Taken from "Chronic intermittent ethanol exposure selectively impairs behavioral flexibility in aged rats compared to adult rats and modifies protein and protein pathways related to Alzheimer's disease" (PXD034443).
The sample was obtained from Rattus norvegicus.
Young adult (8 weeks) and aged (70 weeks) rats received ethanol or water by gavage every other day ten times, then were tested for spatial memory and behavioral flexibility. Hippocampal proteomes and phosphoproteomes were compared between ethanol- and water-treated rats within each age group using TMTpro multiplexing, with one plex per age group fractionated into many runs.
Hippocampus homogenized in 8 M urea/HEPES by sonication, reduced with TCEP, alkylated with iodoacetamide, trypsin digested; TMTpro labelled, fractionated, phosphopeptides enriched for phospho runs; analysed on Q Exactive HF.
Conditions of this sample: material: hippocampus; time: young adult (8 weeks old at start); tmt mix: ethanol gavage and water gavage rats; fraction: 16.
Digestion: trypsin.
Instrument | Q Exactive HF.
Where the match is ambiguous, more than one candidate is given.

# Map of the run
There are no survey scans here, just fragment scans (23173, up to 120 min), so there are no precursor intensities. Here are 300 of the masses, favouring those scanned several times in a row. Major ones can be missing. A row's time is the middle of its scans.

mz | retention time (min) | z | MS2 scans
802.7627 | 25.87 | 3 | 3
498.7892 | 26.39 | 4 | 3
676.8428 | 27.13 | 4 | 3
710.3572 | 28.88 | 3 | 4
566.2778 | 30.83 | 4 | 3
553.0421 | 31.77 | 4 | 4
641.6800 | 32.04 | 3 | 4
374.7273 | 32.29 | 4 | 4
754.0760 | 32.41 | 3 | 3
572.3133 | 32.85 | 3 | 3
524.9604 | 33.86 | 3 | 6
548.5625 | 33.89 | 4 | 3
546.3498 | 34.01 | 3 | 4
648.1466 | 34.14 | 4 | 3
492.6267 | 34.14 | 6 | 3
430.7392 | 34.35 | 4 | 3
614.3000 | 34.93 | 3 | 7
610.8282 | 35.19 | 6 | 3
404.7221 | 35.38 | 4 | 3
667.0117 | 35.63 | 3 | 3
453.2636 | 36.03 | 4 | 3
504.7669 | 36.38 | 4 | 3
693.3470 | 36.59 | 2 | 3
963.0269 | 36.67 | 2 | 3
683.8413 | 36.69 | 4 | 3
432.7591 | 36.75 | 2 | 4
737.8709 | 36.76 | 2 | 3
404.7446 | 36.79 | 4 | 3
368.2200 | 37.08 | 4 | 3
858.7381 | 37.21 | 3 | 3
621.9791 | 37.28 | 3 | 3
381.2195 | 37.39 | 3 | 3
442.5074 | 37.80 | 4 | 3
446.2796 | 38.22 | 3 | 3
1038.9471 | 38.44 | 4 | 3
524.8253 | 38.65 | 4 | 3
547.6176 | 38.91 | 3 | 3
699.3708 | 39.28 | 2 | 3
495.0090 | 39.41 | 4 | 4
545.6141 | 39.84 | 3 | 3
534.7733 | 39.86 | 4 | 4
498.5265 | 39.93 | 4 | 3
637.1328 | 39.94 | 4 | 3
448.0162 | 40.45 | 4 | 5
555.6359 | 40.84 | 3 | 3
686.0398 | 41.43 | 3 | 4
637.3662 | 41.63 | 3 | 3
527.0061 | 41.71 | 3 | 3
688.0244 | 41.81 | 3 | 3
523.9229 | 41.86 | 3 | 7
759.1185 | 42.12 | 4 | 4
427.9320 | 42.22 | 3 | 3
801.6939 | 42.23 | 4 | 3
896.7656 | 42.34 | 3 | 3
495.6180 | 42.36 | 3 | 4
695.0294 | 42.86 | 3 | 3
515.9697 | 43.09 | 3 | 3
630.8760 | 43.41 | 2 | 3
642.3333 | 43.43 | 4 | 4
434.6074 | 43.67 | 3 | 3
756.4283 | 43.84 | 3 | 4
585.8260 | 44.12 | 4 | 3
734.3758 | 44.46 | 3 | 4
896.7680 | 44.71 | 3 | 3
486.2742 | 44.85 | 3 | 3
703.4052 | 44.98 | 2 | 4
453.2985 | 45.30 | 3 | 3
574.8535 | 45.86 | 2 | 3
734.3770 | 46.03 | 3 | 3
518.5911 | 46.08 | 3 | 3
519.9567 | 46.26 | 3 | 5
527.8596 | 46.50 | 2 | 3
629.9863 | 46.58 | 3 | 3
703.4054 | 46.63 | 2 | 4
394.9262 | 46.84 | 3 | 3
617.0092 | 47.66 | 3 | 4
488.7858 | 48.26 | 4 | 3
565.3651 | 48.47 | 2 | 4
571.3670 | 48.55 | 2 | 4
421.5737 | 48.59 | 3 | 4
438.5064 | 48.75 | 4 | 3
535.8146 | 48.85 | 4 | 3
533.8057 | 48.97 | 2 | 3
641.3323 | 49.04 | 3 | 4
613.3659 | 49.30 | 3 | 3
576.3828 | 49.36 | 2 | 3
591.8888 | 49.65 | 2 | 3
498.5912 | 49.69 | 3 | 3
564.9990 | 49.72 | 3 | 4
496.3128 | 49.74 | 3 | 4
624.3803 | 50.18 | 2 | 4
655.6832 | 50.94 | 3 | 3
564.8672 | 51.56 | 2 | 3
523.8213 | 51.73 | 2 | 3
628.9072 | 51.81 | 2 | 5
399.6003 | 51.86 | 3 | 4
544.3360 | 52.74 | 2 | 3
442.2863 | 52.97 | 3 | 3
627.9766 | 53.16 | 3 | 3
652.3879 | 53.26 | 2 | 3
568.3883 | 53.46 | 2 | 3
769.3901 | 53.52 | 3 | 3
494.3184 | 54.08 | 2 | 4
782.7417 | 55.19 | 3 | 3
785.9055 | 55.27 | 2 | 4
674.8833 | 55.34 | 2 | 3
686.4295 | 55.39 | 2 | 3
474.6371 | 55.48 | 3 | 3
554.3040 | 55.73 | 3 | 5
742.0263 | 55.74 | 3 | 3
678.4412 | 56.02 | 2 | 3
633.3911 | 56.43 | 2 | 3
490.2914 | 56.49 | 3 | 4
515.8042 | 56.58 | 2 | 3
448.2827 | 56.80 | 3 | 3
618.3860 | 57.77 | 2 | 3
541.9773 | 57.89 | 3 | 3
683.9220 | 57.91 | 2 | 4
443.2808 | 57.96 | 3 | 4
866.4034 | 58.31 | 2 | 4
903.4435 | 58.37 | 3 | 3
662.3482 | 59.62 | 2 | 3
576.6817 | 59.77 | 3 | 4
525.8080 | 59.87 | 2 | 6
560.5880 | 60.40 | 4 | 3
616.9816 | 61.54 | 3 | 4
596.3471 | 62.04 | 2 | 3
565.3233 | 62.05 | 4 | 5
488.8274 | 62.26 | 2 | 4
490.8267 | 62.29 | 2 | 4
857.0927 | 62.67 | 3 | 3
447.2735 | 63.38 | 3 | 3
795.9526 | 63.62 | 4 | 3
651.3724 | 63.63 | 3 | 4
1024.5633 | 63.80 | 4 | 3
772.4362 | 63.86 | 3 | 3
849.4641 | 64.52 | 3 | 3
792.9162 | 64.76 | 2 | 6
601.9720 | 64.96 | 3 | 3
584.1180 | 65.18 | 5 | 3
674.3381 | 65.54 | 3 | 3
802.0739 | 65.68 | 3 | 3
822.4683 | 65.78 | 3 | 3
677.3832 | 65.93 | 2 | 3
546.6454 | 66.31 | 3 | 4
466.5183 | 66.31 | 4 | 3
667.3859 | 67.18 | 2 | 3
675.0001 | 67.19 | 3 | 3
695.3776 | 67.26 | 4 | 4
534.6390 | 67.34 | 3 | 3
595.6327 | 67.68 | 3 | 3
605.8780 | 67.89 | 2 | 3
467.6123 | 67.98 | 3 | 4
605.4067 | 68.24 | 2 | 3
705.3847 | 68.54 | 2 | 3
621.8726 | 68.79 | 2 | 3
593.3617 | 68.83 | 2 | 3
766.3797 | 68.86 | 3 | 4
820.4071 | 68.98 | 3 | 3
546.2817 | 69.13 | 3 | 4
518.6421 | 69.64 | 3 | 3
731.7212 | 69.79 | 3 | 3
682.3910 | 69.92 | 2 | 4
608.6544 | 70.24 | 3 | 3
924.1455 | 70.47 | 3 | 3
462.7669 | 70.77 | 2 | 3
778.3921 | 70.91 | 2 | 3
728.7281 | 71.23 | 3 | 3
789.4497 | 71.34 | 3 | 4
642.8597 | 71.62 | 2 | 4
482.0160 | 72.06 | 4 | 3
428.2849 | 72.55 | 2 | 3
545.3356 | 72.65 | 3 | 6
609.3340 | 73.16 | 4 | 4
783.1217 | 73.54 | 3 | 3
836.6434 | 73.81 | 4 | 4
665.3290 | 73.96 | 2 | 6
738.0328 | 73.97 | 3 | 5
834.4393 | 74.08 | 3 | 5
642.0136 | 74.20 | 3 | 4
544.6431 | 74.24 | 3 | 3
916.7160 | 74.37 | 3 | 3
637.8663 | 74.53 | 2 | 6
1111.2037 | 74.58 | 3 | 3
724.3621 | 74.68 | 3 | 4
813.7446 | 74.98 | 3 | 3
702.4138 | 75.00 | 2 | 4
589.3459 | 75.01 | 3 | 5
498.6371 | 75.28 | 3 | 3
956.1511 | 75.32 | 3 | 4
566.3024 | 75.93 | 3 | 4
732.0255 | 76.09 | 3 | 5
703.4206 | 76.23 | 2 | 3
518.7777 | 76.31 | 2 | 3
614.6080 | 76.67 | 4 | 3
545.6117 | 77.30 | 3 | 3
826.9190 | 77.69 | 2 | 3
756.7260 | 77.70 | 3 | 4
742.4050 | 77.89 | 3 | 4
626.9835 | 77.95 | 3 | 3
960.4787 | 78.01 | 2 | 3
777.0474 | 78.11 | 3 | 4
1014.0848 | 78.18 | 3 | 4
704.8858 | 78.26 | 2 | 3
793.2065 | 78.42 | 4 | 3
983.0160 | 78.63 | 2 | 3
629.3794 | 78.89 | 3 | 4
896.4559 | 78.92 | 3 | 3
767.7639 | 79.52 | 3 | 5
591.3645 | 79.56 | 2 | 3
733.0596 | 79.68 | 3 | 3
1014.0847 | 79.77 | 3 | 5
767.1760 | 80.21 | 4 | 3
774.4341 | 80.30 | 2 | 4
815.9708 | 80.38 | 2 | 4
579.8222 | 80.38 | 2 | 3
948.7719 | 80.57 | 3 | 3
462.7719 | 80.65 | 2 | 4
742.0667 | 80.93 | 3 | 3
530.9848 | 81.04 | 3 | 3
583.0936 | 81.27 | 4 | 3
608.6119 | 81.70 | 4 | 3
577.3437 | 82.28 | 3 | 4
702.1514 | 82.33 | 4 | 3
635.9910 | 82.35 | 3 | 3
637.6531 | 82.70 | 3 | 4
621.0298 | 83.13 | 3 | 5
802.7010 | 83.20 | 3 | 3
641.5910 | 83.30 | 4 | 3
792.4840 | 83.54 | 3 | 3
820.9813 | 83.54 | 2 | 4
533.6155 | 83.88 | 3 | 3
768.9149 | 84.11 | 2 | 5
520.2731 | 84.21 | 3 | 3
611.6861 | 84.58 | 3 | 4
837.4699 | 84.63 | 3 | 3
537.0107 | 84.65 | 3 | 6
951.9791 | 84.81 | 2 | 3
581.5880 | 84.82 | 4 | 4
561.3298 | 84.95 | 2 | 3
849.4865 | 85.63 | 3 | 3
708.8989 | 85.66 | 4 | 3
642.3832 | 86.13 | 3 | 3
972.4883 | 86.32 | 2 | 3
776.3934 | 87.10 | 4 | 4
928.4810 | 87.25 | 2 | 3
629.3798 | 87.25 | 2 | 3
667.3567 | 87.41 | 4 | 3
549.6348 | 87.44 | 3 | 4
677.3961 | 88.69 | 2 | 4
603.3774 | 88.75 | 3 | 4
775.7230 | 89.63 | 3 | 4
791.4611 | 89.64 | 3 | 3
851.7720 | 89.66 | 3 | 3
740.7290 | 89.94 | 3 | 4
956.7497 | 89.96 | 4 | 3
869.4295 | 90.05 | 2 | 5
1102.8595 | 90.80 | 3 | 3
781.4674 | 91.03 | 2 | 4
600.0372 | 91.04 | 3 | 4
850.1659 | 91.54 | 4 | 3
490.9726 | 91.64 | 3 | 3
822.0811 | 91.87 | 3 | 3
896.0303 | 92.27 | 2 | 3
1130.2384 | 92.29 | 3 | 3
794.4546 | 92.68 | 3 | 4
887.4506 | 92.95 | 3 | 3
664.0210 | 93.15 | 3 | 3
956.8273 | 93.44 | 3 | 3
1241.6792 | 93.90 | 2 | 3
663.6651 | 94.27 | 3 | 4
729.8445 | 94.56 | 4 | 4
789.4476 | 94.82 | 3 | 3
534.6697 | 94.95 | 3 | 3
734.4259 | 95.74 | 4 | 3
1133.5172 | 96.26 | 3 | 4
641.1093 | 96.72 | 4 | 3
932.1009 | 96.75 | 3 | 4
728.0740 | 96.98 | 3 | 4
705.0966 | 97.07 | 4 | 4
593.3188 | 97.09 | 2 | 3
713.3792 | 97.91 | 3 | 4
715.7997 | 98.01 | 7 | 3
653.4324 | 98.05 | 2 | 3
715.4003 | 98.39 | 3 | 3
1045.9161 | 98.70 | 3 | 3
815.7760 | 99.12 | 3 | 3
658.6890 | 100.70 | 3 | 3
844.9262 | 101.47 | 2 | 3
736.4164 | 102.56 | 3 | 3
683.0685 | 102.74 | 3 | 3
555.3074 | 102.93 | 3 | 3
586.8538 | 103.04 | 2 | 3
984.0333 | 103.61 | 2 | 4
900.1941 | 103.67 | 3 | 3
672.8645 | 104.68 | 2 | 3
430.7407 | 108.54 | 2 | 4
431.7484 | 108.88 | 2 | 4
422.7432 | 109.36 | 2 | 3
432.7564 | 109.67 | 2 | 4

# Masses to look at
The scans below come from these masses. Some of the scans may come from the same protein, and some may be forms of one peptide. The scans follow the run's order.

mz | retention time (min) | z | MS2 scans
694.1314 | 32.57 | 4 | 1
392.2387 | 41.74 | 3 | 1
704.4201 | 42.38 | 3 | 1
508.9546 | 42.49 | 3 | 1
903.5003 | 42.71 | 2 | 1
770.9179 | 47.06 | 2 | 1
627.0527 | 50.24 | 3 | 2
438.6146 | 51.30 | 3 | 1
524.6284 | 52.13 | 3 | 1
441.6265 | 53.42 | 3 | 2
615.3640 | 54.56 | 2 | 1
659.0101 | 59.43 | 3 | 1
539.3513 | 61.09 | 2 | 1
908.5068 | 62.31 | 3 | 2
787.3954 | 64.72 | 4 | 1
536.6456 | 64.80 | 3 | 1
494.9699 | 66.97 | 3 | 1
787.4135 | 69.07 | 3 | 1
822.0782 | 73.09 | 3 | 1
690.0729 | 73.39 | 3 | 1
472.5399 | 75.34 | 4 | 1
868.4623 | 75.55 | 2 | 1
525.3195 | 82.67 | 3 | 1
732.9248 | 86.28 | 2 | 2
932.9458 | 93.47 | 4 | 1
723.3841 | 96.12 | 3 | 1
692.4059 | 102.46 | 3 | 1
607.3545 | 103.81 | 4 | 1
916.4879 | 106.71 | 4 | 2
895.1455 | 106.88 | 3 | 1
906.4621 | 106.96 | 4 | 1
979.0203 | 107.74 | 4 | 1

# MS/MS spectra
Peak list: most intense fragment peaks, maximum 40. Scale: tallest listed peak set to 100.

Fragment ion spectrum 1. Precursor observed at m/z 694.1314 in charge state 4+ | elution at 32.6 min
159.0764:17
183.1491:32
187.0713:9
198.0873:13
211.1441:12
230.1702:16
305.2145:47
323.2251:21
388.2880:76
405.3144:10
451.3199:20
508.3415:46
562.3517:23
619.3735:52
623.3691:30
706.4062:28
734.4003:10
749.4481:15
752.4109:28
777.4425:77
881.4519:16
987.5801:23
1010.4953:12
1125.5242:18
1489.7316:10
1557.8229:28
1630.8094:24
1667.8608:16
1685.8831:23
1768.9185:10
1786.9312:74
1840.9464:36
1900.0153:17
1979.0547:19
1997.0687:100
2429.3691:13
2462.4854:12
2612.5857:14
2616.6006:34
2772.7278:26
Assignment: ASGEK(tmtpro)PITQK(tmtpro)DEEEDGK(tmtpro) [0.99]
Source protein: Solute carrier family 12 member 2 (Slc12a2, E9PTX9)
Annotation:
  159.0764 b_2
  183.1491 internal-PI-28
  187.0713 internal-GE
  198.0873 b_3-18
  211.1441 internal-PI
  305.2145 intact tag
  451.3199 y_1
  508.3415 y_2
  562.3517 internal-EK(tmtpro)
  619.3735 internal-GEK(tmtpro)
  623.3691 y_3
  706.4062 internal-SGEK(tmtpro)
  734.4003 y_4-18
  749.4481 a_5
  752.4109 y_4
  777.4425 b_5
  881.4519 y_5
  987.5801 b_7
  1010.4953 y_6
  1125.5242 y_7
  1557.8229 y_8
  1667.8608 y_9-18
  1685.8831 y_9
  1768.9185 y_10-18
  1786.9312 y_10
  1900.0153 y_11
  1979.0547 y_12-18
  1997.0687 y_12
  2429.3691 y_13

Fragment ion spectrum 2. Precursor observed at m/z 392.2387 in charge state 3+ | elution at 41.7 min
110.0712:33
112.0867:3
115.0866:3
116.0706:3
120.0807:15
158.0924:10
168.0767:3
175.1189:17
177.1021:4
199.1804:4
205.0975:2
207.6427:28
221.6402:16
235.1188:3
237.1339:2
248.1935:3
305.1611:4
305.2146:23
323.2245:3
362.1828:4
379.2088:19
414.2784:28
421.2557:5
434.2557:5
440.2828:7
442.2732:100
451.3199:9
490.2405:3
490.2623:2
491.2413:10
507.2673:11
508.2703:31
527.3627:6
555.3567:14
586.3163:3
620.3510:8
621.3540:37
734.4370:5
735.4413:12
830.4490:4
Assignment: (tmtpro)-HLLQGFR [0.99]
Source protein: Alpha-2-HS-glycoprotein (Ahsg, P24090)
Annotation:
  110.0712 H immonium
  112.0867 R-17 immonium
  120.0807 F immonium
  158.0924 y_1-17
  175.1189 y_1
  177.1021 internal-GF-28
  205.0975 internal-GF
  221.6402 b_1(2+)
  305.1611 y_2-17
  305.2146 intact tag
  362.1828 y_3-17
  379.2088 y_3
  414.2784 a_1
  442.2732 b_1
  490.2405 y_4-17
  507.2673 y_4
  527.3627 a_2
  555.3567 b_2
  620.3510 y_5

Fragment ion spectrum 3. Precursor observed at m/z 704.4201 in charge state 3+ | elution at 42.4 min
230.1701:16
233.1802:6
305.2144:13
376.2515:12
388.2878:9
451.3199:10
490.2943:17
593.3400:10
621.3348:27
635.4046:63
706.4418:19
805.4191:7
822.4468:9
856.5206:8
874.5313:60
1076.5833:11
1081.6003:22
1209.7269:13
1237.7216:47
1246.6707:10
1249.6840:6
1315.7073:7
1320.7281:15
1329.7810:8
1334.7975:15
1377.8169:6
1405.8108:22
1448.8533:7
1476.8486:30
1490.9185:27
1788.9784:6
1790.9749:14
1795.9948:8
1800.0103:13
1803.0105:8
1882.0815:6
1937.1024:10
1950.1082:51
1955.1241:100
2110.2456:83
Assignment: (tmtpro)-ANMPSK(tmtpro)PAAPSK(tmtpro) [0.99]
Source protein: Cytoskeleton-associated protein 5 (Ckap5, A0A8I6ALB1)
Annotation:
  305.2144 intact tag
  376.2515 b_1
  451.3199 y_1
  490.2943 b_2
  593.3400 a_3
  621.3348 b_3
  635.4046 y_3
  706.4418 y_4
  805.4191 b_5
  856.5206 y_6-18
  874.5313 y_6
  1209.7269 a_6
  1237.7216 b_6
  1377.8169 a_8
  1405.8108 b_8
  1448.8533 a_9
  1476.8486 b_9
  1490.9185 y_9

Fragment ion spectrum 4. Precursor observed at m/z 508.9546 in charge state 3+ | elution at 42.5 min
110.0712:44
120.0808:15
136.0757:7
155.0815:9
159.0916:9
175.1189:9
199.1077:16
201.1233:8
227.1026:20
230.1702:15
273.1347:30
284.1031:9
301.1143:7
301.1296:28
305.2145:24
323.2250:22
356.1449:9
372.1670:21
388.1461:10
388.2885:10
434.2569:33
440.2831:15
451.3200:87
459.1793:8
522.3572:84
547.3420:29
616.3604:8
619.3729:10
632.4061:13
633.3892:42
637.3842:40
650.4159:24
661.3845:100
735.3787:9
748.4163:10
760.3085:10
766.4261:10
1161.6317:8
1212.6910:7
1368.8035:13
Assignment: (tmtpro)-ELNPEEGK(tmtpro) picked at isotope +1 [0.90]
Source protein: Microtubule-actin cross-linking factor 1 (Macf1, D3ZHV2)
Annotation:
  199.1077 internal-PE-28
  227.1026 internal-PE
  305.2145 intact tag
  356.1449 internal-PEE
  434.2569 b_1
  451.3200 y_1
  547.3420 b_2
  619.3729 y_3-18
  633.3892 a_3
  637.3842 y_3
  661.3845 b_3
  748.4163 y_4-18
  766.4261 y_4

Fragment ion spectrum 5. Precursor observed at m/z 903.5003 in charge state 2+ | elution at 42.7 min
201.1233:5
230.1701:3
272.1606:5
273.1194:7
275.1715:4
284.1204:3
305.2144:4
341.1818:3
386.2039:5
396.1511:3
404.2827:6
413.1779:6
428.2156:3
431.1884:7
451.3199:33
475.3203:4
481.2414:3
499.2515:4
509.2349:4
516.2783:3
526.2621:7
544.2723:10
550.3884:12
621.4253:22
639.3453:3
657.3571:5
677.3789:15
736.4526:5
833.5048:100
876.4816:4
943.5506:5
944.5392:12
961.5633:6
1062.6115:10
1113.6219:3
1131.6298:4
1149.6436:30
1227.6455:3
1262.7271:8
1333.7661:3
Assignment: LSGQSAISTQPDAVK(tmtpro) [0.99]
Source protein: Microtubule-actin cross-linking factor 1 (Macf1, D3ZHV2)
Annotation:
  201.1233 b_2
  272.1606 internal-SAI
  273.1194 internal-SGQ
  305.2144 intact tag
  386.2039 b_4
  451.3199 y_1
  516.2783 a_6
  526.2621 b_6-18
  544.2723 b_6
  550.3884 y_2
  621.4253 y_3
  639.3453 b_7-18
  657.3571 b_7
  736.4526 y_4
  833.5048 y_5
  943.5506 y_6-18
  944.5392 y_6-17
  961.5633 y_6
  1062.6115 y_7
  1131.6298 y_8-18
  1149.6436 y_8
  1262.7271 y_9
  1333.7661 y_10

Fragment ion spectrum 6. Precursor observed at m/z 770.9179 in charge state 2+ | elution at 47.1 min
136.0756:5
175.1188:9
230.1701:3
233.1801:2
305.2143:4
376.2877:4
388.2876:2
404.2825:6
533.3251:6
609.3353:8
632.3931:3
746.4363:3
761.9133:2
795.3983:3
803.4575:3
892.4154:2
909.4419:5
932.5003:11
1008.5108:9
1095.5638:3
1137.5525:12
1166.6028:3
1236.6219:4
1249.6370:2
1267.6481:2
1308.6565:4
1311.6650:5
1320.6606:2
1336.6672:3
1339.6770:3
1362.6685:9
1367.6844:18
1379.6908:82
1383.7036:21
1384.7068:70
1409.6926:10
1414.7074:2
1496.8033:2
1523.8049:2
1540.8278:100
Assignment: (tmtpro)-VEVNGEYATVR [0.99]
Source protein: Tubulin-specific chaperone E (Tbce, Q5FVQ9)
Annotation:
  136.0756 Y immonium
  175.1188 y_1
  305.2143 intact tag
  376.2877 a_1
  404.2825 b_1
  533.3251 b_2
  609.3353 y_5
  632.3931 b_3
  746.4363 b_4
  761.9133 precursor-18(2+)
  795.3983 y_7
  803.4575 b_5
  892.4154 y_8-17
  909.4419 y_8
  932.5003 b_6
  1008.5108 y_9
  1095.5638 b_7
  1137.5525 y_10
  1166.6028 b_8
  1249.6370 b_9-18
  1267.6481 b_9
  1540.8278 precursor

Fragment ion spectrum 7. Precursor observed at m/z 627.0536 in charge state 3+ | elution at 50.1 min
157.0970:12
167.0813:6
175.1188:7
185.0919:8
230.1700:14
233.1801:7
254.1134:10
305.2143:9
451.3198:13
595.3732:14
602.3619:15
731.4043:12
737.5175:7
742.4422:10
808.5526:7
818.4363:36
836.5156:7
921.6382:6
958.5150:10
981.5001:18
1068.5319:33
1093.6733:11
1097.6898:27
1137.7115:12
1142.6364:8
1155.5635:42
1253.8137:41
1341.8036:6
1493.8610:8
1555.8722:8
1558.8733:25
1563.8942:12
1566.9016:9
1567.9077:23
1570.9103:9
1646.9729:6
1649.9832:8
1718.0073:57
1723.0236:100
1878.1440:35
Assignment: (tmtpro)-K(tmtpro)ALSEFGSK(tmtpro) [0.90]
Source protein: Cytoskeleton-associated protein 5 (Ckap5, A0A8I6ALB1)
Annotation:
  305.2143 intact tag
  451.3198 y_1
  595.3732 y_3
  737.5175 b_1
  742.4422 y_4
  808.5526 b_2
  921.6382 b_3
  958.5150 y_6
  1137.7115 b_5
  1142.6364 y_8
  1341.8036 b_7

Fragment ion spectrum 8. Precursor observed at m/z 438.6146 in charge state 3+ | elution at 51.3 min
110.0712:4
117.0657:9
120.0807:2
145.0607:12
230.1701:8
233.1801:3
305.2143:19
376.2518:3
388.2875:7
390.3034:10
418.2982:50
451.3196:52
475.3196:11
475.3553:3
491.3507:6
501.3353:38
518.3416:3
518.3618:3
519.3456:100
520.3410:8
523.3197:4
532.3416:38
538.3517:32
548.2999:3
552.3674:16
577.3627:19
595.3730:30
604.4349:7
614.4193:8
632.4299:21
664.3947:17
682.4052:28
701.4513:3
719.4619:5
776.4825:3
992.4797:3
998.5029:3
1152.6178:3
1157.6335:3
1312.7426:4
Assignment: (tmtpro)-LTISGSK(tmtpro) [0.85] / (tmtpro)-ITISGSK(tmtpro) [0.15]
Leucine and isoleucine cannot be told apart here.
Source protein: Metabotropic glutamate receptor 7 (Grm7, P35400)
Annotation (first sequence):
  117.0657 internal-SG-28
  145.0607 internal-SG
  305.2143 intact tag
  390.3034 a_1
  418.2982 b_1
  451.3196 y_1
  491.3507 a_2
  501.3353 b_2-18
  519.3456 b_2
  520.3410 y_2-18
  538.3517 y_2
  577.3627 y_3-18
  595.3730 y_3
  604.4349 a_3
  614.4193 b_3-18
  632.4299 b_3
  664.3947 y_4-18
  682.4052 y_4
  701.4513 b_4-18
  719.4619 b_4
  776.4825 b_5

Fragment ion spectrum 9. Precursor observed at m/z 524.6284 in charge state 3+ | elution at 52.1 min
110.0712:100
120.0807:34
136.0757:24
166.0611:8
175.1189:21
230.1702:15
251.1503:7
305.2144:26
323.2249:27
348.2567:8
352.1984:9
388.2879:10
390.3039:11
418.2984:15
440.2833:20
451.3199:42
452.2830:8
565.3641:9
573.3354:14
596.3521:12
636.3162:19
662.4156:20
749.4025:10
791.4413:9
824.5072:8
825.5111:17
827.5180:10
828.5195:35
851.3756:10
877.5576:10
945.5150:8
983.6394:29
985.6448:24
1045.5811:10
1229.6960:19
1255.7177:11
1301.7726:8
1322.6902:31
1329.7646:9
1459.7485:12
Assignment: (tmtpro)-ESDLVQPINPR [0.55]
Source protein: Growth arrest-specific protein 6 (Gas6, Q63772), if the peptide is right
Annotation:
  175.1189 y_1
  305.2144 intact tag
  596.3521 y_5
  636.3162 b_3
  749.4025 b_4

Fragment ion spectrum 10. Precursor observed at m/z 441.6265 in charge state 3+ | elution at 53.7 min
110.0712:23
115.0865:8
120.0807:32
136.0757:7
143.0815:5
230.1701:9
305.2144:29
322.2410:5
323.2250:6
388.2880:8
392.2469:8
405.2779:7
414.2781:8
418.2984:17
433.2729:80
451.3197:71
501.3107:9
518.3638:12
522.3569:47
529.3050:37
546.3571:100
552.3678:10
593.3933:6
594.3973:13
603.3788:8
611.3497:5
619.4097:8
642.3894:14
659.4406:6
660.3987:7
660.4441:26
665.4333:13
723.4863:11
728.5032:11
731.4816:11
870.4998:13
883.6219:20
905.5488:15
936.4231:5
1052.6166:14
Assignment: (tmtpro)-QILAAAK(tmtpro) [0.99]
Source protein: Metabotropic glutamate receptor 7 (Grm7, P35400)
Annotation:
  115.0865 internal-AA-28
  143.0815 internal-AA
  305.2144 intact tag
  405.2779 a_1
  433.2729 b_1
  451.3197 y_1
  518.3638 a_2
  522.3569 y_2
  546.3571 b_2
  593.3933 y_3
  659.4406 b_3

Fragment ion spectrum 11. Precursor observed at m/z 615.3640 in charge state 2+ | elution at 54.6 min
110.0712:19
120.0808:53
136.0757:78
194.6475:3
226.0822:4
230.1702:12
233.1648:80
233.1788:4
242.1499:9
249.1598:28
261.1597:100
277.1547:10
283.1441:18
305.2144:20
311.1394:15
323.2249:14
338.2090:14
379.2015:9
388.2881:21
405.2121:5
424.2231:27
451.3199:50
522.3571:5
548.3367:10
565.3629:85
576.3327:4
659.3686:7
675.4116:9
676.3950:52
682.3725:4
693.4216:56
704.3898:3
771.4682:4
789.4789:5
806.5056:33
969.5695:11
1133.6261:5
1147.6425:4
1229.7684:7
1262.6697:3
Assignment: IFYLQNK(tmtpro) [0.99]
Source protein: Urea transporter 1 (Slc14a1, A0A8I5ZWN6)
Annotation:
  120.0808 F immonium
  136.0757 Y immonium
  233.1648 a_2
  242.1499 internal-LQ
  249.1598 internal-YL-28
  261.1597 b_2
  277.1547 internal-YL
  283.1441 internal-FY-28
  305.2144 intact tag
  311.1394 internal-FY
  405.2121 internal-YLQ
  424.2231 b_3
  451.3199 y_1
  548.3367 y_2-17
  565.3629 y_2
  675.4116 y_3-18
  676.3950 y_3-17
  693.4216 y_3
  789.4789 y_4-17
  806.5056 y_4
  969.5695 y_5

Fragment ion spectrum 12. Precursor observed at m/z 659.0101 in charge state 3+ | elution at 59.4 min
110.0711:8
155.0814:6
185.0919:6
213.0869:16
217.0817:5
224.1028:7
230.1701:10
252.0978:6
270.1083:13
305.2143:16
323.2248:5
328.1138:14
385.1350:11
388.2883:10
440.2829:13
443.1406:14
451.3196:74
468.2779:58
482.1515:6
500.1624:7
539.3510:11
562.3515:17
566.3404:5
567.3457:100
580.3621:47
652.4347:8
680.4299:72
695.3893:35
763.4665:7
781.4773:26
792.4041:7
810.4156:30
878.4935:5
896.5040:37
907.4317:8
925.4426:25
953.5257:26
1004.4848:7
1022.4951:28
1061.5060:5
Assignment: (tmtpro)-YVLTDGPDDDEK(tmtpro) [0.99]
Source protein: Tubulin-specific chaperone E (Tbce, Q5FVQ9)
Annotation:
  155.0814 internal-GP
  185.0919 internal-PD-28
  213.0869 internal-PD
  217.0817 internal-TD
  270.1083 internal-DGP
  305.2143 intact tag
  328.1138 internal-PDD
  385.1350 internal-DGPD
  440.2829 a_1
  443.1406 internal-PDDD
  451.3196 y_1
  468.2779 b_1
  539.3510 a_2
  562.3515 y_2-18
  567.3457 b_2
  580.3621 y_2
  652.4347 a_3
  680.4299 b_3
  695.3893 y_3
  763.4665 b_4-18
  781.4773 b_4
  792.4041 y_4-18
  810.4156 y_4
  878.4935 b_5-18
  896.5040 b_5
  907.4317 y_5-18
  925.4426 y_5
  953.5257 b_6
  1004.4848 y_6-18
  1022.4951 y_6
  1061.5060 y_7-18

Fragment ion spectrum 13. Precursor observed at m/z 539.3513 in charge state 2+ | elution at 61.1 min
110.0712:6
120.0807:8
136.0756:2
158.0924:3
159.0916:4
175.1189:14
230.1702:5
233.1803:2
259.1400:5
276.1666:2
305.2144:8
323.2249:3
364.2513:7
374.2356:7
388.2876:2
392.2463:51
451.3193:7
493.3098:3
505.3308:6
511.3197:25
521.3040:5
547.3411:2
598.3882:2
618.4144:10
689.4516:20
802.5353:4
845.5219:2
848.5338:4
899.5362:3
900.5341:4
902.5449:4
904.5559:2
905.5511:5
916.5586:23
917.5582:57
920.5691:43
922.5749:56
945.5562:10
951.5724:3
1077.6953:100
Assignment: (tmtpro)-SLLAITR [0.80] / (tmtpro)-SLLALTR [0.10] / (tmtpro)-SLIALTR [0.10]
Leucine and isoleucine cannot be told apart here.
Source protein: Autophagy-related protein 13 (Atg13, A0A8I5Y5V4)
Annotation (first sequence):
  158.0924 y_1-17
  175.1189 y_1
  259.1400 y_2-17
  276.1666 y_2
  305.2144 intact tag
  364.2513 a_1
  392.2463 b_1
  505.3308 b_2
  618.4144 b_3
  689.4516 b_4
  802.5353 b_5
  1077.6953 precursor

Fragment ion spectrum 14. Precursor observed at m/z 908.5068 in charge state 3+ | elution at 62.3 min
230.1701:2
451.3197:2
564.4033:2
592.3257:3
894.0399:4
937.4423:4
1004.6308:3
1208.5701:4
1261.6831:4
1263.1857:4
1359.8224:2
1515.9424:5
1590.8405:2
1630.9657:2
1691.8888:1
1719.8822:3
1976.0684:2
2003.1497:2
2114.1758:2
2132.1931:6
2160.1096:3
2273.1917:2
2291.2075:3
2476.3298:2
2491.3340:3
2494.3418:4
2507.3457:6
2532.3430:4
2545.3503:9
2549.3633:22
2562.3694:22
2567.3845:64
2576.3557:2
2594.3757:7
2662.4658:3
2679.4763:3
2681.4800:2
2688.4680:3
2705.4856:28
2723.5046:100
Assignment: (tmtpro)-ATDETDRDIIREPLTELK(tmtpro) [0.90]
Source protein: Microtubule-actin cross-linking factor 1 (Macf1, D3ZHV2)
Annotation:
  451.3197 y_1
  564.4033 y_2
  592.3257 b_3
  894.0399 y_12(2+)
  937.4423 b_6
  1004.6308 y_6
  1208.5701 b_8
  1515.9424 y_10
  1590.8405 b_11
  1630.9657 y_11
  1691.8888 a_12
  1719.8822 b_12
  2003.1497 y_14
  2114.1758 y_15-18
  2132.1931 y_15
  2160.1096 b_16
  2273.1917 b_17
  2723.5046 precursor

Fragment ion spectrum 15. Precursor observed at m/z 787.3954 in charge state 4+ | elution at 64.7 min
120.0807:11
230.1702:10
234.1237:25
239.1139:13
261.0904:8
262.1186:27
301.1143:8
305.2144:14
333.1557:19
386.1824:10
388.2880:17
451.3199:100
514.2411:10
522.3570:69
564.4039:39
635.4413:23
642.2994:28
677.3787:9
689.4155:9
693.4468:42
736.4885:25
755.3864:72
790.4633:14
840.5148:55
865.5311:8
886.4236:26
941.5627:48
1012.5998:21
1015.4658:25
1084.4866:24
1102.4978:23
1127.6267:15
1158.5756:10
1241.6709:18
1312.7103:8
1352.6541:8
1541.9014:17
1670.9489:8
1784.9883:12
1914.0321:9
Assignment: THFQQLMESMENEDK(tmtpro)EETLAK(tmtpro) [0.99]
Source protein: Microtubule-actin cross-linking factor 1 (Macf1, D3ZHV2)
Annotation:
  120.0807 F immonium
  239.1139 b_2
  261.0904 internal-ME
  305.2144 intact tag
  386.1824 b_3
  451.3199 y_1
  514.2411 b_4
  522.3570 y_2
  635.4413 y_3
  642.2994 b_5
  677.3787 internal-EDK(tmtpro)
  736.4885 y_4
  755.3864 b_6
  865.5311 y_5
  886.4236 b_7
  1015.4658 b_8
  1084.4866 b_9-18
  1102.4978 b_9
  1541.9014 y_8
  1670.9489 y_9
  1784.9883 y_10
  1914.0321 y_11

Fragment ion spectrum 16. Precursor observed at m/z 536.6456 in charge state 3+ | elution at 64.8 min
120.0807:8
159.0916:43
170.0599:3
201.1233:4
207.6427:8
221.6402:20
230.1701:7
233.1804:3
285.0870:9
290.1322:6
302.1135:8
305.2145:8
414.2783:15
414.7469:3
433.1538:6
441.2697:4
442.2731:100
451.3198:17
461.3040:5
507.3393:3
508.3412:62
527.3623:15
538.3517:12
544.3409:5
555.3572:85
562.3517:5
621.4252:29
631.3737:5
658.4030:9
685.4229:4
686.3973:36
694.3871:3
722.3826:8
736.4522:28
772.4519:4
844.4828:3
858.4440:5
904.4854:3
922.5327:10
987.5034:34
Assignment: (tmtpro)-HLMWDLGK(tmtpro) [0.99]
Source protein: Succinate dehydrogenase cytochrome b560 subunit, mitochondrial (Sdhc, F7FI92)
Annotation:
  159.0916 W immonium
  221.6402 b_1(2+)
  302.1135 internal-WD
  305.2145 intact tag
  414.2783 a_1
  433.1538 internal-MWD
  442.2731 b_1
  451.3198 y_1
  508.3412 y_2
  527.3623 a_2
  555.3572 b_2
  621.4252 y_3
  658.4030 a_3
  686.3973 b_3
  736.4522 y_4
  922.5327 y_5
  987.5034 b_5

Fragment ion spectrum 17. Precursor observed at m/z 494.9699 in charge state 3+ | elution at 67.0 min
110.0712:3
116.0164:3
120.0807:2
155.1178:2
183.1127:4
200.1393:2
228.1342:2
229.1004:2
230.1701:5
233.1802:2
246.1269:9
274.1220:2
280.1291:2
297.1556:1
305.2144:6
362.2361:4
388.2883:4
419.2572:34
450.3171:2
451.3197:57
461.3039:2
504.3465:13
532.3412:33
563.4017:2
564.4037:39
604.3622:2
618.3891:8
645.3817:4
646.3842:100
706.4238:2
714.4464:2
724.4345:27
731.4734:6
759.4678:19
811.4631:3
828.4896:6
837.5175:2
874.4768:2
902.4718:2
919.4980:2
Assignment: (tmtpro)-GGINIC(cam)LK(tmtpro) [0.99]
Source protein: Inositol polyphosphate 5-phosphatase K (Inpp5k, Q5XIU8)
Annotation:
  200.1393 internal-IN-28
  228.1342 internal-IN
  246.1269 internal-IC(cam)-28
  274.1220 internal-IC(cam)
  305.2144 intact tag
  362.2361 b_1
  419.2572 b_2
  451.3197 y_1
  504.3465 a_3
  532.3412 b_3
  564.4037 y_2
  618.3891 a_4
  646.3842 b_4
  706.4238 y_3-18
  724.4345 y_3
  731.4734 a_5
  759.4678 b_5
  837.5175 y_4
  902.4718 b_6-17
  919.4980 b_6

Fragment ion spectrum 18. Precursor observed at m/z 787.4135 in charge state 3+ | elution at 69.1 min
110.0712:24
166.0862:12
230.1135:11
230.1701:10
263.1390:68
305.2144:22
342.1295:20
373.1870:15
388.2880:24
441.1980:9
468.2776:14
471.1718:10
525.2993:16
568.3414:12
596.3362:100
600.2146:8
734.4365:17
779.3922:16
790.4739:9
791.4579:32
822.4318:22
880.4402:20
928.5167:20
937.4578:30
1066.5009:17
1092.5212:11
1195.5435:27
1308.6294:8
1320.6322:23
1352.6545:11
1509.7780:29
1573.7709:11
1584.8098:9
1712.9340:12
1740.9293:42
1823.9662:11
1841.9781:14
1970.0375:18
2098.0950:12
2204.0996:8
Assignment: (tmtpro)-YGAPEDEELK(tmtpro)TQQPF [0.99]
Source protein: Tubulin-specific chaperone E (Tbce, Q5FVQ9)
Annotation:
  166.0862 y_1
  230.1135 internal-TQ
  263.1390 y_2
  305.2144 intact tag
  342.1295 internal-PED
  373.1870 y_3-18
  468.2776 b_1
  471.1718 internal-PEDE
  525.2993 b_2
  568.3414 a_3
  596.3362 b_3
  600.2146 internal-PEDEE
  790.4739 internal-K(tmtpro)TQQ
  822.4318 b_5
  937.4578 b_6
  1066.5009 b_7
  1195.5435 b_8
  1308.6294 b_9
  1712.9340 a_10
  1740.9293 b_10
  1823.9662 b_11-18
  1841.9781 b_11
  1970.0375 b_12
  2098.0950 b_13

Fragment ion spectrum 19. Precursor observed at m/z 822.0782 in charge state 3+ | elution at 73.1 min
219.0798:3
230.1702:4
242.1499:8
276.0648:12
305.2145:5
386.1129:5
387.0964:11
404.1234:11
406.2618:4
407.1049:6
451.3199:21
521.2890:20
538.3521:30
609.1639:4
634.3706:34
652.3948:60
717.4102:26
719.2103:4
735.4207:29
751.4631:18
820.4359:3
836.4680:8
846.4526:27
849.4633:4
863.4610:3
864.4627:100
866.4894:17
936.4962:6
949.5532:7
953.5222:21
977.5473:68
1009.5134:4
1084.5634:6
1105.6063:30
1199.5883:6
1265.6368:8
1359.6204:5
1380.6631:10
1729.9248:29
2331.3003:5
Assignment: (tmtpro)-TDLTEIQC(cam)DMSDVNSK(tmtpro) [0.99]
Source protein: a variant or close relative of Microtubule-actin cross-linking factor 1 (Macf1, D3ZHV2)
Annotation:
  219.0798 internal-MS
  242.1499 internal-IQ
  276.0648 internal-C(cam)D
  305.2145 intact tag
  404.1234 internal-QC(cam)D
  406.2618 b_1
  407.1049 internal-C(cam)DM
  451.3199 y_1
  521.2890 b_2
  538.3521 y_2
  634.3706 b_3
  652.3948 y_3
  717.4102 b_4-18
  735.4207 b_4
  751.4631 y_4
  836.4680 a_5
  846.4526 b_5-18
  849.4633 y_5-17
  864.4627 b_5
  866.4894 y_5
  936.4962 y_6-17
  949.5532 a_6
  953.5222 y_6
  977.5473 b_6
  1084.5634 y_7
  1105.6063 b_7
  1199.5883 y_8
  1265.6368 b_8
  1359.6204 y_9
  1380.6631 b_9

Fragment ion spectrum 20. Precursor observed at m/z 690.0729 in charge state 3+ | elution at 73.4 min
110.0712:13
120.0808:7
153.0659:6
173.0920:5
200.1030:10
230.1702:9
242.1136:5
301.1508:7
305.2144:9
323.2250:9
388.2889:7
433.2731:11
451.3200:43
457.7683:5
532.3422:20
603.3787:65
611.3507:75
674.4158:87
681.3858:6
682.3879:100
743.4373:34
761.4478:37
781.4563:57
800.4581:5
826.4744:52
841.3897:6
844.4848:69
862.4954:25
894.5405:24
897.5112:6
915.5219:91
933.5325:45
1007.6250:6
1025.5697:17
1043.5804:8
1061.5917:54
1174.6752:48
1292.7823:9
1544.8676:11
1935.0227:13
Assignment: (tmtpro)-QVAASTAQLLVAC(cam)K(tmtpro) [0.99]
Source protein: Talin 2 (Tln2, D3ZA84)
Annotation:
  173.0920 internal-TA
  200.1030 internal-AQ
  301.1508 internal-TAQ
  305.2144 intact tag
  433.2731 b_1
  451.3200 y_1
  532.3422 b_2
  603.3787 b_3
  611.3507 y_2
  674.4158 b_4
  682.3879 y_3
  743.4373 b_5-18
  761.4478 b_5
  781.4563 y_4
  844.4848 b_6-18
  862.4954 b_6
  894.5405 y_5
  915.5219 b_7-18
  933.5325 b_7
  1007.6250 y_6
  1043.5804 b_8-18
  1061.5917 b_8
  1174.6752 b_9

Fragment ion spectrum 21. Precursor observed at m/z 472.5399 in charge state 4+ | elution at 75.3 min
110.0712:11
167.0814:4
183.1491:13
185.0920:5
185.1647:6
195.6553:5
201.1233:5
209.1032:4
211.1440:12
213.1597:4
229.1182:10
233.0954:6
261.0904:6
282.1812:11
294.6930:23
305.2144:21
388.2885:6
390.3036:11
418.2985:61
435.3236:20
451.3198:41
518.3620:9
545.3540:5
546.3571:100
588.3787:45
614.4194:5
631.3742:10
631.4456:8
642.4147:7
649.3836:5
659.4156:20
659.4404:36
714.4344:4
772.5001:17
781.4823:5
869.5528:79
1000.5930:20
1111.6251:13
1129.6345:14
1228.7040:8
Assignment: (tmtpro)-LQLVEMPLAHK(tmtpro) [0.99]
Source protein: Serpin H1 (Serpinh1, P29457)
Annotation:
  110.0712 H immonium
  183.1491 internal-PL-28
  185.1647 internal-LV-28
  201.1233 internal-VE-28
  209.1032 internal-AH
  211.1440 internal-PL
  213.1597 internal-LV
  229.1182 internal-VE
  233.0954 internal-EM-28
  261.0904 internal-EM
  282.1812 internal-PLA
  294.6930 y_2(2+)
  305.2144 intact tag
  390.3036 a_1
  418.2985 b_1
  451.3198 y_1
  518.3620 a_2
  546.3571 b_2
  588.3787 y_2
  631.4456 a_3
  642.4147 b_3-17
  659.4156 y_3
  659.4404 b_3
  772.5001 y_4
  869.5528 y_5
  1000.5930 y_6
  1111.6251 y_7-18
  1129.6345 y_7
  1228.7040 y_8

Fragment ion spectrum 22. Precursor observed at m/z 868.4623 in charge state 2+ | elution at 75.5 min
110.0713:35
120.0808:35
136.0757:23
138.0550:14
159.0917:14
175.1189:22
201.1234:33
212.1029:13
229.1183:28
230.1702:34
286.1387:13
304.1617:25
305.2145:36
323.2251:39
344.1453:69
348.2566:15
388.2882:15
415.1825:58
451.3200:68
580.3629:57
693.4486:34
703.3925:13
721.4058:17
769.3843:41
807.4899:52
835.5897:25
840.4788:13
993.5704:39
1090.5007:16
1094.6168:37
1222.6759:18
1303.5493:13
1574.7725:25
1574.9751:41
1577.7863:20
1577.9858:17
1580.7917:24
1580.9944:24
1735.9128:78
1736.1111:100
Assignment: DIDAVQTWNLEK(tmtpro) [0.99]
Source protein: Microtubule-actin cross-linking factor 1 (Macf1, D3ZHV2)
Annotation:
  159.0917 W immonium
  201.1234 a_2
  229.1183 b_2
  286.1387 internal-DAV
  305.2145 intact tag
  344.1453 b_3
  415.1825 b_4
  451.3200 y_1
  580.3629 y_2
  693.4486 y_3
  807.4899 y_4
  993.5704 y_5
  1094.6168 y_6
  1222.6759 y_7
  1735.9128 precursor

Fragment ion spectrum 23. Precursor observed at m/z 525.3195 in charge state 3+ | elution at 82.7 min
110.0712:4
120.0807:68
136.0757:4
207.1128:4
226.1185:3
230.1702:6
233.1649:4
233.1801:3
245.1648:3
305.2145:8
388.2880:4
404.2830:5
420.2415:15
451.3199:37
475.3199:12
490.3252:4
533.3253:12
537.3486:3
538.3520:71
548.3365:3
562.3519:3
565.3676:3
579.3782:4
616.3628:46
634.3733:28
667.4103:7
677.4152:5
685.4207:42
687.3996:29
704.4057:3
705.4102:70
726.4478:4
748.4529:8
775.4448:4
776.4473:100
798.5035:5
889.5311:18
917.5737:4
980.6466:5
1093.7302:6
Assignment: (tmtpro)-DITAALFSK(tmtpro) [0.99]
Source protein: WD and tetratricopeptide repeats protein 1 (Wdtc1, A6ISW4)
Annotation:
  120.0807 F immonium
  305.2145 intact tag
  420.2415 b_1
  451.3199 y_1
  533.3253 b_2
  538.3520 y_2
  616.3628 b_3-18
  634.3733 b_3
  667.4103 y_3-18
  677.4152 a_4
  685.4207 y_3
  687.3996 b_4-18
  705.4102 b_4
  748.4529 a_5
  776.4473 b_5
  798.5035 y_4
  889.5311 b_6

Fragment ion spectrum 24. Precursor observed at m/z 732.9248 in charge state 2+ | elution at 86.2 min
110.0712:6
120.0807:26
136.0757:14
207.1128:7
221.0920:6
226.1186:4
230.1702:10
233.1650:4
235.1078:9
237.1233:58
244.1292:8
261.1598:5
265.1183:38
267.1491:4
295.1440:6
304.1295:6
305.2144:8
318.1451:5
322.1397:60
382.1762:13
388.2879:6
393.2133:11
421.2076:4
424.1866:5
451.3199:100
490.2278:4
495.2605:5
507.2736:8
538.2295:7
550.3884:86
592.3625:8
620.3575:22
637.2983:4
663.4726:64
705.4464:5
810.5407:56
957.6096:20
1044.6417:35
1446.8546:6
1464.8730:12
Assignment: TYGVSFFLVK(tmtpro) [0.99]
Source protein: Talin 2 (Tln2, D3ZA84)
Annotation:
  120.0807 F immonium
  136.0757 Y immonium
  207.1128 internal-SF-28
  221.0920 internal-YG
  226.1186 internal-GVS-18
  233.1650 internal-FL-28
  235.1078 internal-SF
  237.1233 a_2
  244.1292 internal-GVS
  261.1598 internal-FL
  265.1183 b_2
  267.1491 internal-FF-28
  295.1440 internal-FF
  304.1295 b_3-18
  305.2144 intact tag
  322.1397 b_3
  382.1762 internal-SFF
  393.2133 a_4
  421.2076 b_4
  451.3199 y_1
  490.2278 b_5-18
  495.2605 internal-SFFL
  550.3884 y_2
  637.2983 b_6-18
  663.4726 y_3
  810.5407 y_4
  957.6096 y_5
  1044.6417 y_6

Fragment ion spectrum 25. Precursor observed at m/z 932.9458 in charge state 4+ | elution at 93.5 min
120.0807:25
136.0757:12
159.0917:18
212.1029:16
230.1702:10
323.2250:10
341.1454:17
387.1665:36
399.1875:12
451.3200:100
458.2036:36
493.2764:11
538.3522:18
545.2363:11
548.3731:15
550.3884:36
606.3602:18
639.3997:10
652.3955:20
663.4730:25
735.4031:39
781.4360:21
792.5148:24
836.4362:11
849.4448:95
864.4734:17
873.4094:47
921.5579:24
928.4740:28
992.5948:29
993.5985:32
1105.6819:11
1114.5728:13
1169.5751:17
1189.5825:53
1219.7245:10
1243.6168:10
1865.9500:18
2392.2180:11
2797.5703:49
Assignment: (tmtpro)-GMLENPNEPVSDLSYFDC(cam)IESVM(ox)ENSK(tmtpro) [0.90]
Source protein: Talin 2 (Tln2, D3ZA84)
Annotation:
  120.0807 F immonium
  136.0757 Y immonium
  212.1029 internal-NP
  341.1454 internal-ENP
  399.1875 internal-PVSD
  451.3200 y_1
  493.2764 b_2
  538.3522 y_2
  606.3602 b_3
  652.3955 y_3
  735.4031 b_4
  781.4360 y_4
  849.4448 b_5
  864.4734 y_5-64
  928.4740 y_5
  1114.5728 y_7
  1189.5825 b_8
  1243.6168 y_8

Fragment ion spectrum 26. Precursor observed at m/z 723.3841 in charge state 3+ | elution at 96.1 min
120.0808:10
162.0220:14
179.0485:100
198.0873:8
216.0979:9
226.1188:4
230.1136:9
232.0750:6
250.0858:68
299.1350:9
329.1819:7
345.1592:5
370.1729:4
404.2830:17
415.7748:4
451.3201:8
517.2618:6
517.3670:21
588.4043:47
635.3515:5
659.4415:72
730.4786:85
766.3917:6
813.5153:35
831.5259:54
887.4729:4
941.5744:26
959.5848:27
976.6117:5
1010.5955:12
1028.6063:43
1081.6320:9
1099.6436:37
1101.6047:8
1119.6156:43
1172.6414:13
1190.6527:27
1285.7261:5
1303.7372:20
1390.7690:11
Assignment: (tmtpro)-VIAAATQC(cam)ALSTSQLVAC(cam) [0.99]
Source protein: Talin 2 (Tln2, D3ZA84)
Annotation:
  179.0485 y_1
  198.0873 internal-SQ-18
  216.0979 internal-SQ
  230.1136 internal-TQ
  232.0750 y_2-18
  250.0858 y_2
  329.1819 internal-SQL
  345.1592 internal-C(cam)AL
  404.2830 b_1
  517.3670 b_2
  588.4043 b_3
  659.4415 b_4
  730.4786 b_5
  813.5153 b_6-18
  831.5259 b_6
  941.5744 b_7-18
  959.5848 b_7
  1101.6047 b_8-18
  1119.6156 b_8
  1172.6414 b_9-18
  1190.6527 b_9
  1285.7261 b_10-18
  1303.7372 b_10
  1390.7690 b_11

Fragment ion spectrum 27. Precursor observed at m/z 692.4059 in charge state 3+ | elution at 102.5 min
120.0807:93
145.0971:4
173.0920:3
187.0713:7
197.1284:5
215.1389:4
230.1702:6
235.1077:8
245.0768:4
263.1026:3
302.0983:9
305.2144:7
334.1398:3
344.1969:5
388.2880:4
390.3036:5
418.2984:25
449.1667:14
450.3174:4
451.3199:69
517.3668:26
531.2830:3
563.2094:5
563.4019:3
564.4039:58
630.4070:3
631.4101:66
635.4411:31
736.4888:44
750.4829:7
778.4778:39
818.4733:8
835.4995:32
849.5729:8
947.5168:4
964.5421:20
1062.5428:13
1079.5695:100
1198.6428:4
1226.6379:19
Assignment: (tmtpro)-IVNFGEDFLTALK(tmtpro) [0.99]
Source protein: Tubulin-specific chaperone E (Tbce, Q5FVQ9)
Annotation:
  120.0807 F immonium
  145.0971 internal-TA-28
  173.0920 internal-TA
  187.0713 internal-GE
  197.1284 internal-LT-18
  215.1389 internal-LT
  235.1077 internal-DF-28
  245.0768 internal-ED
  263.1026 internal-DF
  302.0983 internal-GED
  305.2144 intact tag
  334.1398 internal-FGE
  390.3036 a_1
  418.2984 b_1
  449.1667 internal-FGED
  451.3199 y_1
  517.3668 b_2
  564.4039 y_2
  631.4101 b_3
  635.4411 y_3
  736.4888 y_4
  750.4829 a_4
  778.4778 b_4
  818.4733 b_5-17
  835.4995 b_5
  849.5729 y_5
  947.5168 b_6-17
  964.5421 b_6
  1062.5428 b_7-17
  1079.5695 b_7
  1198.6428 a_8
  1226.6379 b_8

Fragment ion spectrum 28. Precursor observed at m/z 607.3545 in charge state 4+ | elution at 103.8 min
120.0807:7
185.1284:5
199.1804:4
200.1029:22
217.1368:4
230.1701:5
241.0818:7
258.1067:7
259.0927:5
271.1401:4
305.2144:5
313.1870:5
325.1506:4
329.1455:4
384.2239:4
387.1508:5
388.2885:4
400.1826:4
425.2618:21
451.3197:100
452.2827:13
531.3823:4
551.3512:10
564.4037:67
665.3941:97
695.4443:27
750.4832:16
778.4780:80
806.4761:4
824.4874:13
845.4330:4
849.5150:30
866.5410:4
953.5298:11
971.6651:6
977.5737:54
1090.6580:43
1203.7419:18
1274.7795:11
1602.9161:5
Assignment: (tmtpro)-FVGGIAQIIAAQEEMLK(tmtpro) [0.99]
Source protein: Talin 2 (Tln2, D3ZA84)
Annotation:
  120.0807 F immonium
  185.1284 internal-IA
  200.1029 internal-AQ
  241.0818 internal-EE-18
  258.1067 internal-QE
  259.0927 internal-EE
  271.1401 internal-AAQ
  305.2144 intact tag
  313.1870 internal-IAQ
  329.1455 internal-AQE
  384.2239 internal-IAAQ
  387.1508 internal-QEE
  400.1826 internal-AAQE
  451.3197 y_1
  452.2827 b_1
  551.3512 b_2
  564.4037 y_2
  665.3941 b_4
  695.4443 y_3
  750.4832 a_5
  778.4780 b_5
  806.4761 y_4-18
  824.4874 y_4
  849.5150 b_6
  953.5298 y_5
  977.5737 b_7
  1090.6580 b_8
  1203.7419 b_9
  1274.7795 b_10
  1602.9161 b_13

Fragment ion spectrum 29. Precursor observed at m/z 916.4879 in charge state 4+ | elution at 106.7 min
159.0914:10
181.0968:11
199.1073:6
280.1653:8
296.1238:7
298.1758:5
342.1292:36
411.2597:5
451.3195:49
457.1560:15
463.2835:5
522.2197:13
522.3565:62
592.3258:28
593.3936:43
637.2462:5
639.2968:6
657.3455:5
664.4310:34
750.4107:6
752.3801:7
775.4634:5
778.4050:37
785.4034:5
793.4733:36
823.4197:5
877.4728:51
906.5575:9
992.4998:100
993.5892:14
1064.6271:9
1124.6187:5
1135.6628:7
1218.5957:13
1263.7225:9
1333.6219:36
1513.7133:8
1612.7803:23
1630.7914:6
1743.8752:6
Assignment: (tmtpro)-GTEWVDPEDPTVIAETELLGAAASIEAAAK(tmtpro) [0.99]
Source protein: Talin 2 (Tln2, D3ZA84)
Annotation:
  159.0914 W immonium
  181.0968 internal-PT-18
  199.1073 internal-PT
  280.1653 internal-PTV-18
  298.1758 internal-PTV
  342.1292 internal-DPE
  411.2597 internal-PTVI
  451.3195 y_1
  457.1560 internal-DPED
  463.2835 b_2
  522.3565 y_2
  592.3258 b_3
  593.3936 y_3
  639.2968 internal-PEDPTV
  664.4310 y_4
  750.4107 a_4
  775.4634 y_5-18
  778.4050 b_4
  793.4733 y_5
  877.4728 b_5
  906.5575 y_6
  992.4998 b_6
  993.5892 y_7
  1064.6271 y_8
  1135.6628 y_9
  1218.5957 b_8
  1263.7225 y_11
  1333.6219 b_9
  1513.7133 b_11-18
  1612.7803 b_12-18
  1630.7914 b_12
  1743.8752 b_13

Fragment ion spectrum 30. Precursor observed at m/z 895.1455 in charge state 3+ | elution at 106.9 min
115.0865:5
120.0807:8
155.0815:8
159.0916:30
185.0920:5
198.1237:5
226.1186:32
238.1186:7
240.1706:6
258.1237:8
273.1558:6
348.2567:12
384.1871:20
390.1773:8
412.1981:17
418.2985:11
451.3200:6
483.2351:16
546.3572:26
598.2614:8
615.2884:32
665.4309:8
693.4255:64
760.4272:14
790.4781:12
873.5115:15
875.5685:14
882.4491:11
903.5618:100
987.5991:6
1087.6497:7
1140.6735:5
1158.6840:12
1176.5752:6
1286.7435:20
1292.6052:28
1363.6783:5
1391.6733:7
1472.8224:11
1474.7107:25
Assignment: (tmtpro)-LQFPLPSAQWSLEPGIPQWAN [0.99]
Source protein: Galactokinase (Galk1, A0A8I6ARU6)
Annotation:
  120.0807 F immonium
  155.0815 internal-PG
  159.0916 W immonium
  185.0920 internal-PS
  198.1237 internal-PQ-28
  226.1186 internal-PQ
  258.1237 internal-WA
  384.1871 internal-PSAQ
  390.1773 y_3
  412.1981 internal-PQW
  418.2985 b_1
  483.2351 internal-PQWA
  546.3572 b_2
  598.2614 y_5-17
  615.2884 y_5
  665.4309 a_3
  693.4255 b_3
  790.4781 b_4
  875.5685 a_5
  882.4491 y_8
  903.5618 b_5
  1087.6497 b_7
  1140.6735 b_8-18
  1158.6840 b_8
  1286.7435 b_9
  1472.8224 b_10

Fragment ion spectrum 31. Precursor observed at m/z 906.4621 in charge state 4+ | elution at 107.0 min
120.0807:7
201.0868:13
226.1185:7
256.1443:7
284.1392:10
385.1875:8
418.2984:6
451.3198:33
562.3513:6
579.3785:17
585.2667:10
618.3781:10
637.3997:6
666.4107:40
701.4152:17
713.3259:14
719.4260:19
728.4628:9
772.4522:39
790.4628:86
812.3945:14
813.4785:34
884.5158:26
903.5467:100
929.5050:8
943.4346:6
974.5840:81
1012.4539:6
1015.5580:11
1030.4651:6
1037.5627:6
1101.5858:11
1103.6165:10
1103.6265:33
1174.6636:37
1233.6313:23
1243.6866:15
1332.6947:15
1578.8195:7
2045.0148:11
Assignment: (tmtpro)-EALTAIAEAC(cam)MLPWTAEQVMSMAFSQK(tmtpro) [0.99]
Source protein: Cytoskeleton-associated protein 5 (Ckap5, A0A8I6ALB1)
Annotation:
  120.0807 F immonium
  201.0868 internal-AE
  256.1443 internal-PW-28
  284.1392 internal-PW
  385.1875 internal-PWT
  451.3198 y_1
  562.3513 y_2-17
  579.3785 y_2
  585.2667 internal-PWTAE
  618.3781 b_3
  666.4107 y_3
  701.4152 b_4-18
  713.3259 internal-PWTAEQ
  719.4260 b_4
  772.4522 b_5-18
  790.4628 b_5
  813.4785 y_4
  884.5158 y_5
  903.5467 b_6
  974.5840 b_7
  1015.5580 y_6
  1103.6265 b_8
  1174.6636 b_9
  1233.6313 y_8
  1332.6947 y_9
  1578.8195 b_12
  2045.0148 y_15

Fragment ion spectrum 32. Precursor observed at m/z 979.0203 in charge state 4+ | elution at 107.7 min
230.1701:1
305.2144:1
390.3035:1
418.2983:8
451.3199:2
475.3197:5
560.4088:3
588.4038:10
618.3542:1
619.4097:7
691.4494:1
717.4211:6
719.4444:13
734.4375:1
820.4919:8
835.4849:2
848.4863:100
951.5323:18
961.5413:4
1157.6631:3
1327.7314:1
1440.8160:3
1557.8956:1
Assignment: (tmtpro)-AQNVPFPVSTLVEFVIAATDC(cam)TGQEVTDPAK(tmtpro) [0.90]
Source protein: Alpha-2-HS-glycoprotein (Ahsg, P24090)
Annotation:
  305.2144 intact tag
  451.3199 y_1
  618.3542 b_3
  619.4097 y_3
  717.4211 b_4
  734.4375 y_4
  835.4849 y_5
  961.5413 b_6
  1157.6631 b_8
  1327.7314 b_10-18
  1440.8160 b_11-18
  1557.8956 b_12

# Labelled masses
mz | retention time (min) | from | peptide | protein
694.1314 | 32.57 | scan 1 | ASGEK(tmtpro)PITQK(tmtpro)DEEEDGK(tmtpro) | Slc12a2
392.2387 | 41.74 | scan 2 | (tmtpro)-HLLQGFR | Ahsg
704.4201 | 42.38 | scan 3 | (tmtpro)-ANMPSK(tmtpro)PAAPSK(tmtpro) | Ckap5
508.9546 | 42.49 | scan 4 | (tmtpro)-ELNPEEGK(tmtpro) picked at isotope +1 | Macf1
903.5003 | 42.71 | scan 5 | LSGQSAISTQPDAVK(tmtpro) | Macf1
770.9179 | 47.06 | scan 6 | (tmtpro)-VEVNGEYATVR | Tbce
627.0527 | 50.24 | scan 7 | (tmtpro)-K(tmtpro)ALSEFGSK(tmtpro) | Ckap5
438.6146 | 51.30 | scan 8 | (tmtpro)-LTISGSK(tmtpro) | Grm7
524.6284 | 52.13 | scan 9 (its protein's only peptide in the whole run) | (tmtpro)-ESDLVQPINPR (uncertain) | Gas6, if the peptide is right (rests on one peptide)
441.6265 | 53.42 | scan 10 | (tmtpro)-QILAAAK(tmtpro) | Grm7
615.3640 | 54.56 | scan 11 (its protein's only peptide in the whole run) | IFYLQNK(tmtpro) | Slc14a1 (rests on one peptide)
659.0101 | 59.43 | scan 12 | (tmtpro)-YVLTDGPDDDEK(tmtpro) | Tbce
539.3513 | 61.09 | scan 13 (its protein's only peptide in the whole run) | (tmtpro)-SLLAITR (I or L uncertain) | Atg13 (rests on one peptide)
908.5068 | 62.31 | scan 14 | (tmtpro)-ATDETDRDIIREPLTELK(tmtpro) | Macf1
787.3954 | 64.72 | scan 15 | THFQQLMESMENEDK(tmtpro)EETLAK(tmtpro) | Macf1
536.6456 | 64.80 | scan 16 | (tmtpro)-HLMWDLGK(tmtpro) | Sdhc
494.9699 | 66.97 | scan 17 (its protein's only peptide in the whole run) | (tmtpro)-GGINIC(cam)LK(tmtpro) | Inpp5k (rests on one peptide)
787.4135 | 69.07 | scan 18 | (tmtpro)-YGAPEDEELK(tmtpro)TQQPF | Tbce
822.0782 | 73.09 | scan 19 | (tmtpro)-TDLTEIQC(cam)DMSDVNSK(tmtpro) | a variant or close relative of Macf1
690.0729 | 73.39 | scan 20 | (tmtpro)-QVAASTAQLLVAC(cam)K(tmtpro) | Tln2
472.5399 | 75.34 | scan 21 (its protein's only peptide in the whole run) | (tmtpro)-LQLVEMPLAHK(tmtpro) | Serpinh1 (rests on one peptide)
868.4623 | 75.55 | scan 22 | DIDAVQTWNLEK(tmtpro) | Macf1
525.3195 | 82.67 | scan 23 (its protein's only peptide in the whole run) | (tmtpro)-DITAALFSK(tmtpro) | Wdtc1 (rests on one peptide)
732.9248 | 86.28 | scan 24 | TYGVSFFLVK(tmtpro) | Tln2
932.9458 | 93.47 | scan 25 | (tmtpro)-GMLENPNEPVSDLSYFDC(cam)IESVM(ox)ENSK(tmtpro) | Tln2
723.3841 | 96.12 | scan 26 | (tmtpro)-VIAAATQC(cam)ALSTSQLVAC(cam) | Tln2
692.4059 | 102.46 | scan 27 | (tmtpro)-IVNFGEDFLTALK(tmtpro) | Tbce
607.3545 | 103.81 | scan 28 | (tmtpro)-FVGGIAQIIAAQEEMLK(tmtpro) | Tln2
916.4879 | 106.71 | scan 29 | (tmtpro)-GTEWVDPEDPTVIAETELLGAAASIEAAAK(tmtpro) | Tln2
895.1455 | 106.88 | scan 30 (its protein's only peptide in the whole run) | (tmtpro)-LQFPLPSAQWSLEPGIPQWAN | Galk1 (rests on one peptide)
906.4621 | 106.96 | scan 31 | (tmtpro)-EALTAIAEAC(cam)MLPWTAEQVMSMAFSQK(tmtpro) | Ckap5
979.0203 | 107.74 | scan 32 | (tmtpro)-AQNVPFPVSTLVEFVIAATDC(cam)TGQEVTDPAK(tmtpro) | Ahsg

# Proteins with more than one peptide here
- Scans 2 and 32: 2 peptides of Alpha-2-HS-glycoprotein (Ahsg, P24090). These scans cover residues 51-57 and 188-218 of its 352 residues.
- Scans 3, 7 and 31: 3 peptides of Cytoskeleton-associated protein 5 (Ckap5, A0A8I6ALB1). These scans cover residues 150-158, 701-727 and 1078-1089 of its 2040 residues.
- Scans 4, 5, 14, 15, 19 and 22: 6 peptides of Microtubule-actin cross-linking factor 1 (Macf1, D3ZHV2) or of its close relatives.
- Scans 6, 12, 18 and 27: 4 peptides of Tubulin-specific chaperone E (Tbce, Q5FVQ9). These scans cover residues 14-24, 74-86, 89-100 and 422-436 of its 524 residues.
- Scans 8 and 10: 2 peptides of Metabotropic glutamate receptor 7 (Grm7, P35400). These scans cover residues 294-300 and 376-382 of its 915 residues.
- Scans 20, 24, 25, 26, 28 and 29: 6 peptides of Talin 2 (Tln2, D3ZA84). These scans cover residues 312-321, 707-724, 1379-1405, 2295-2324, 2433-2446 and 2511-2527 of its 2559 residues.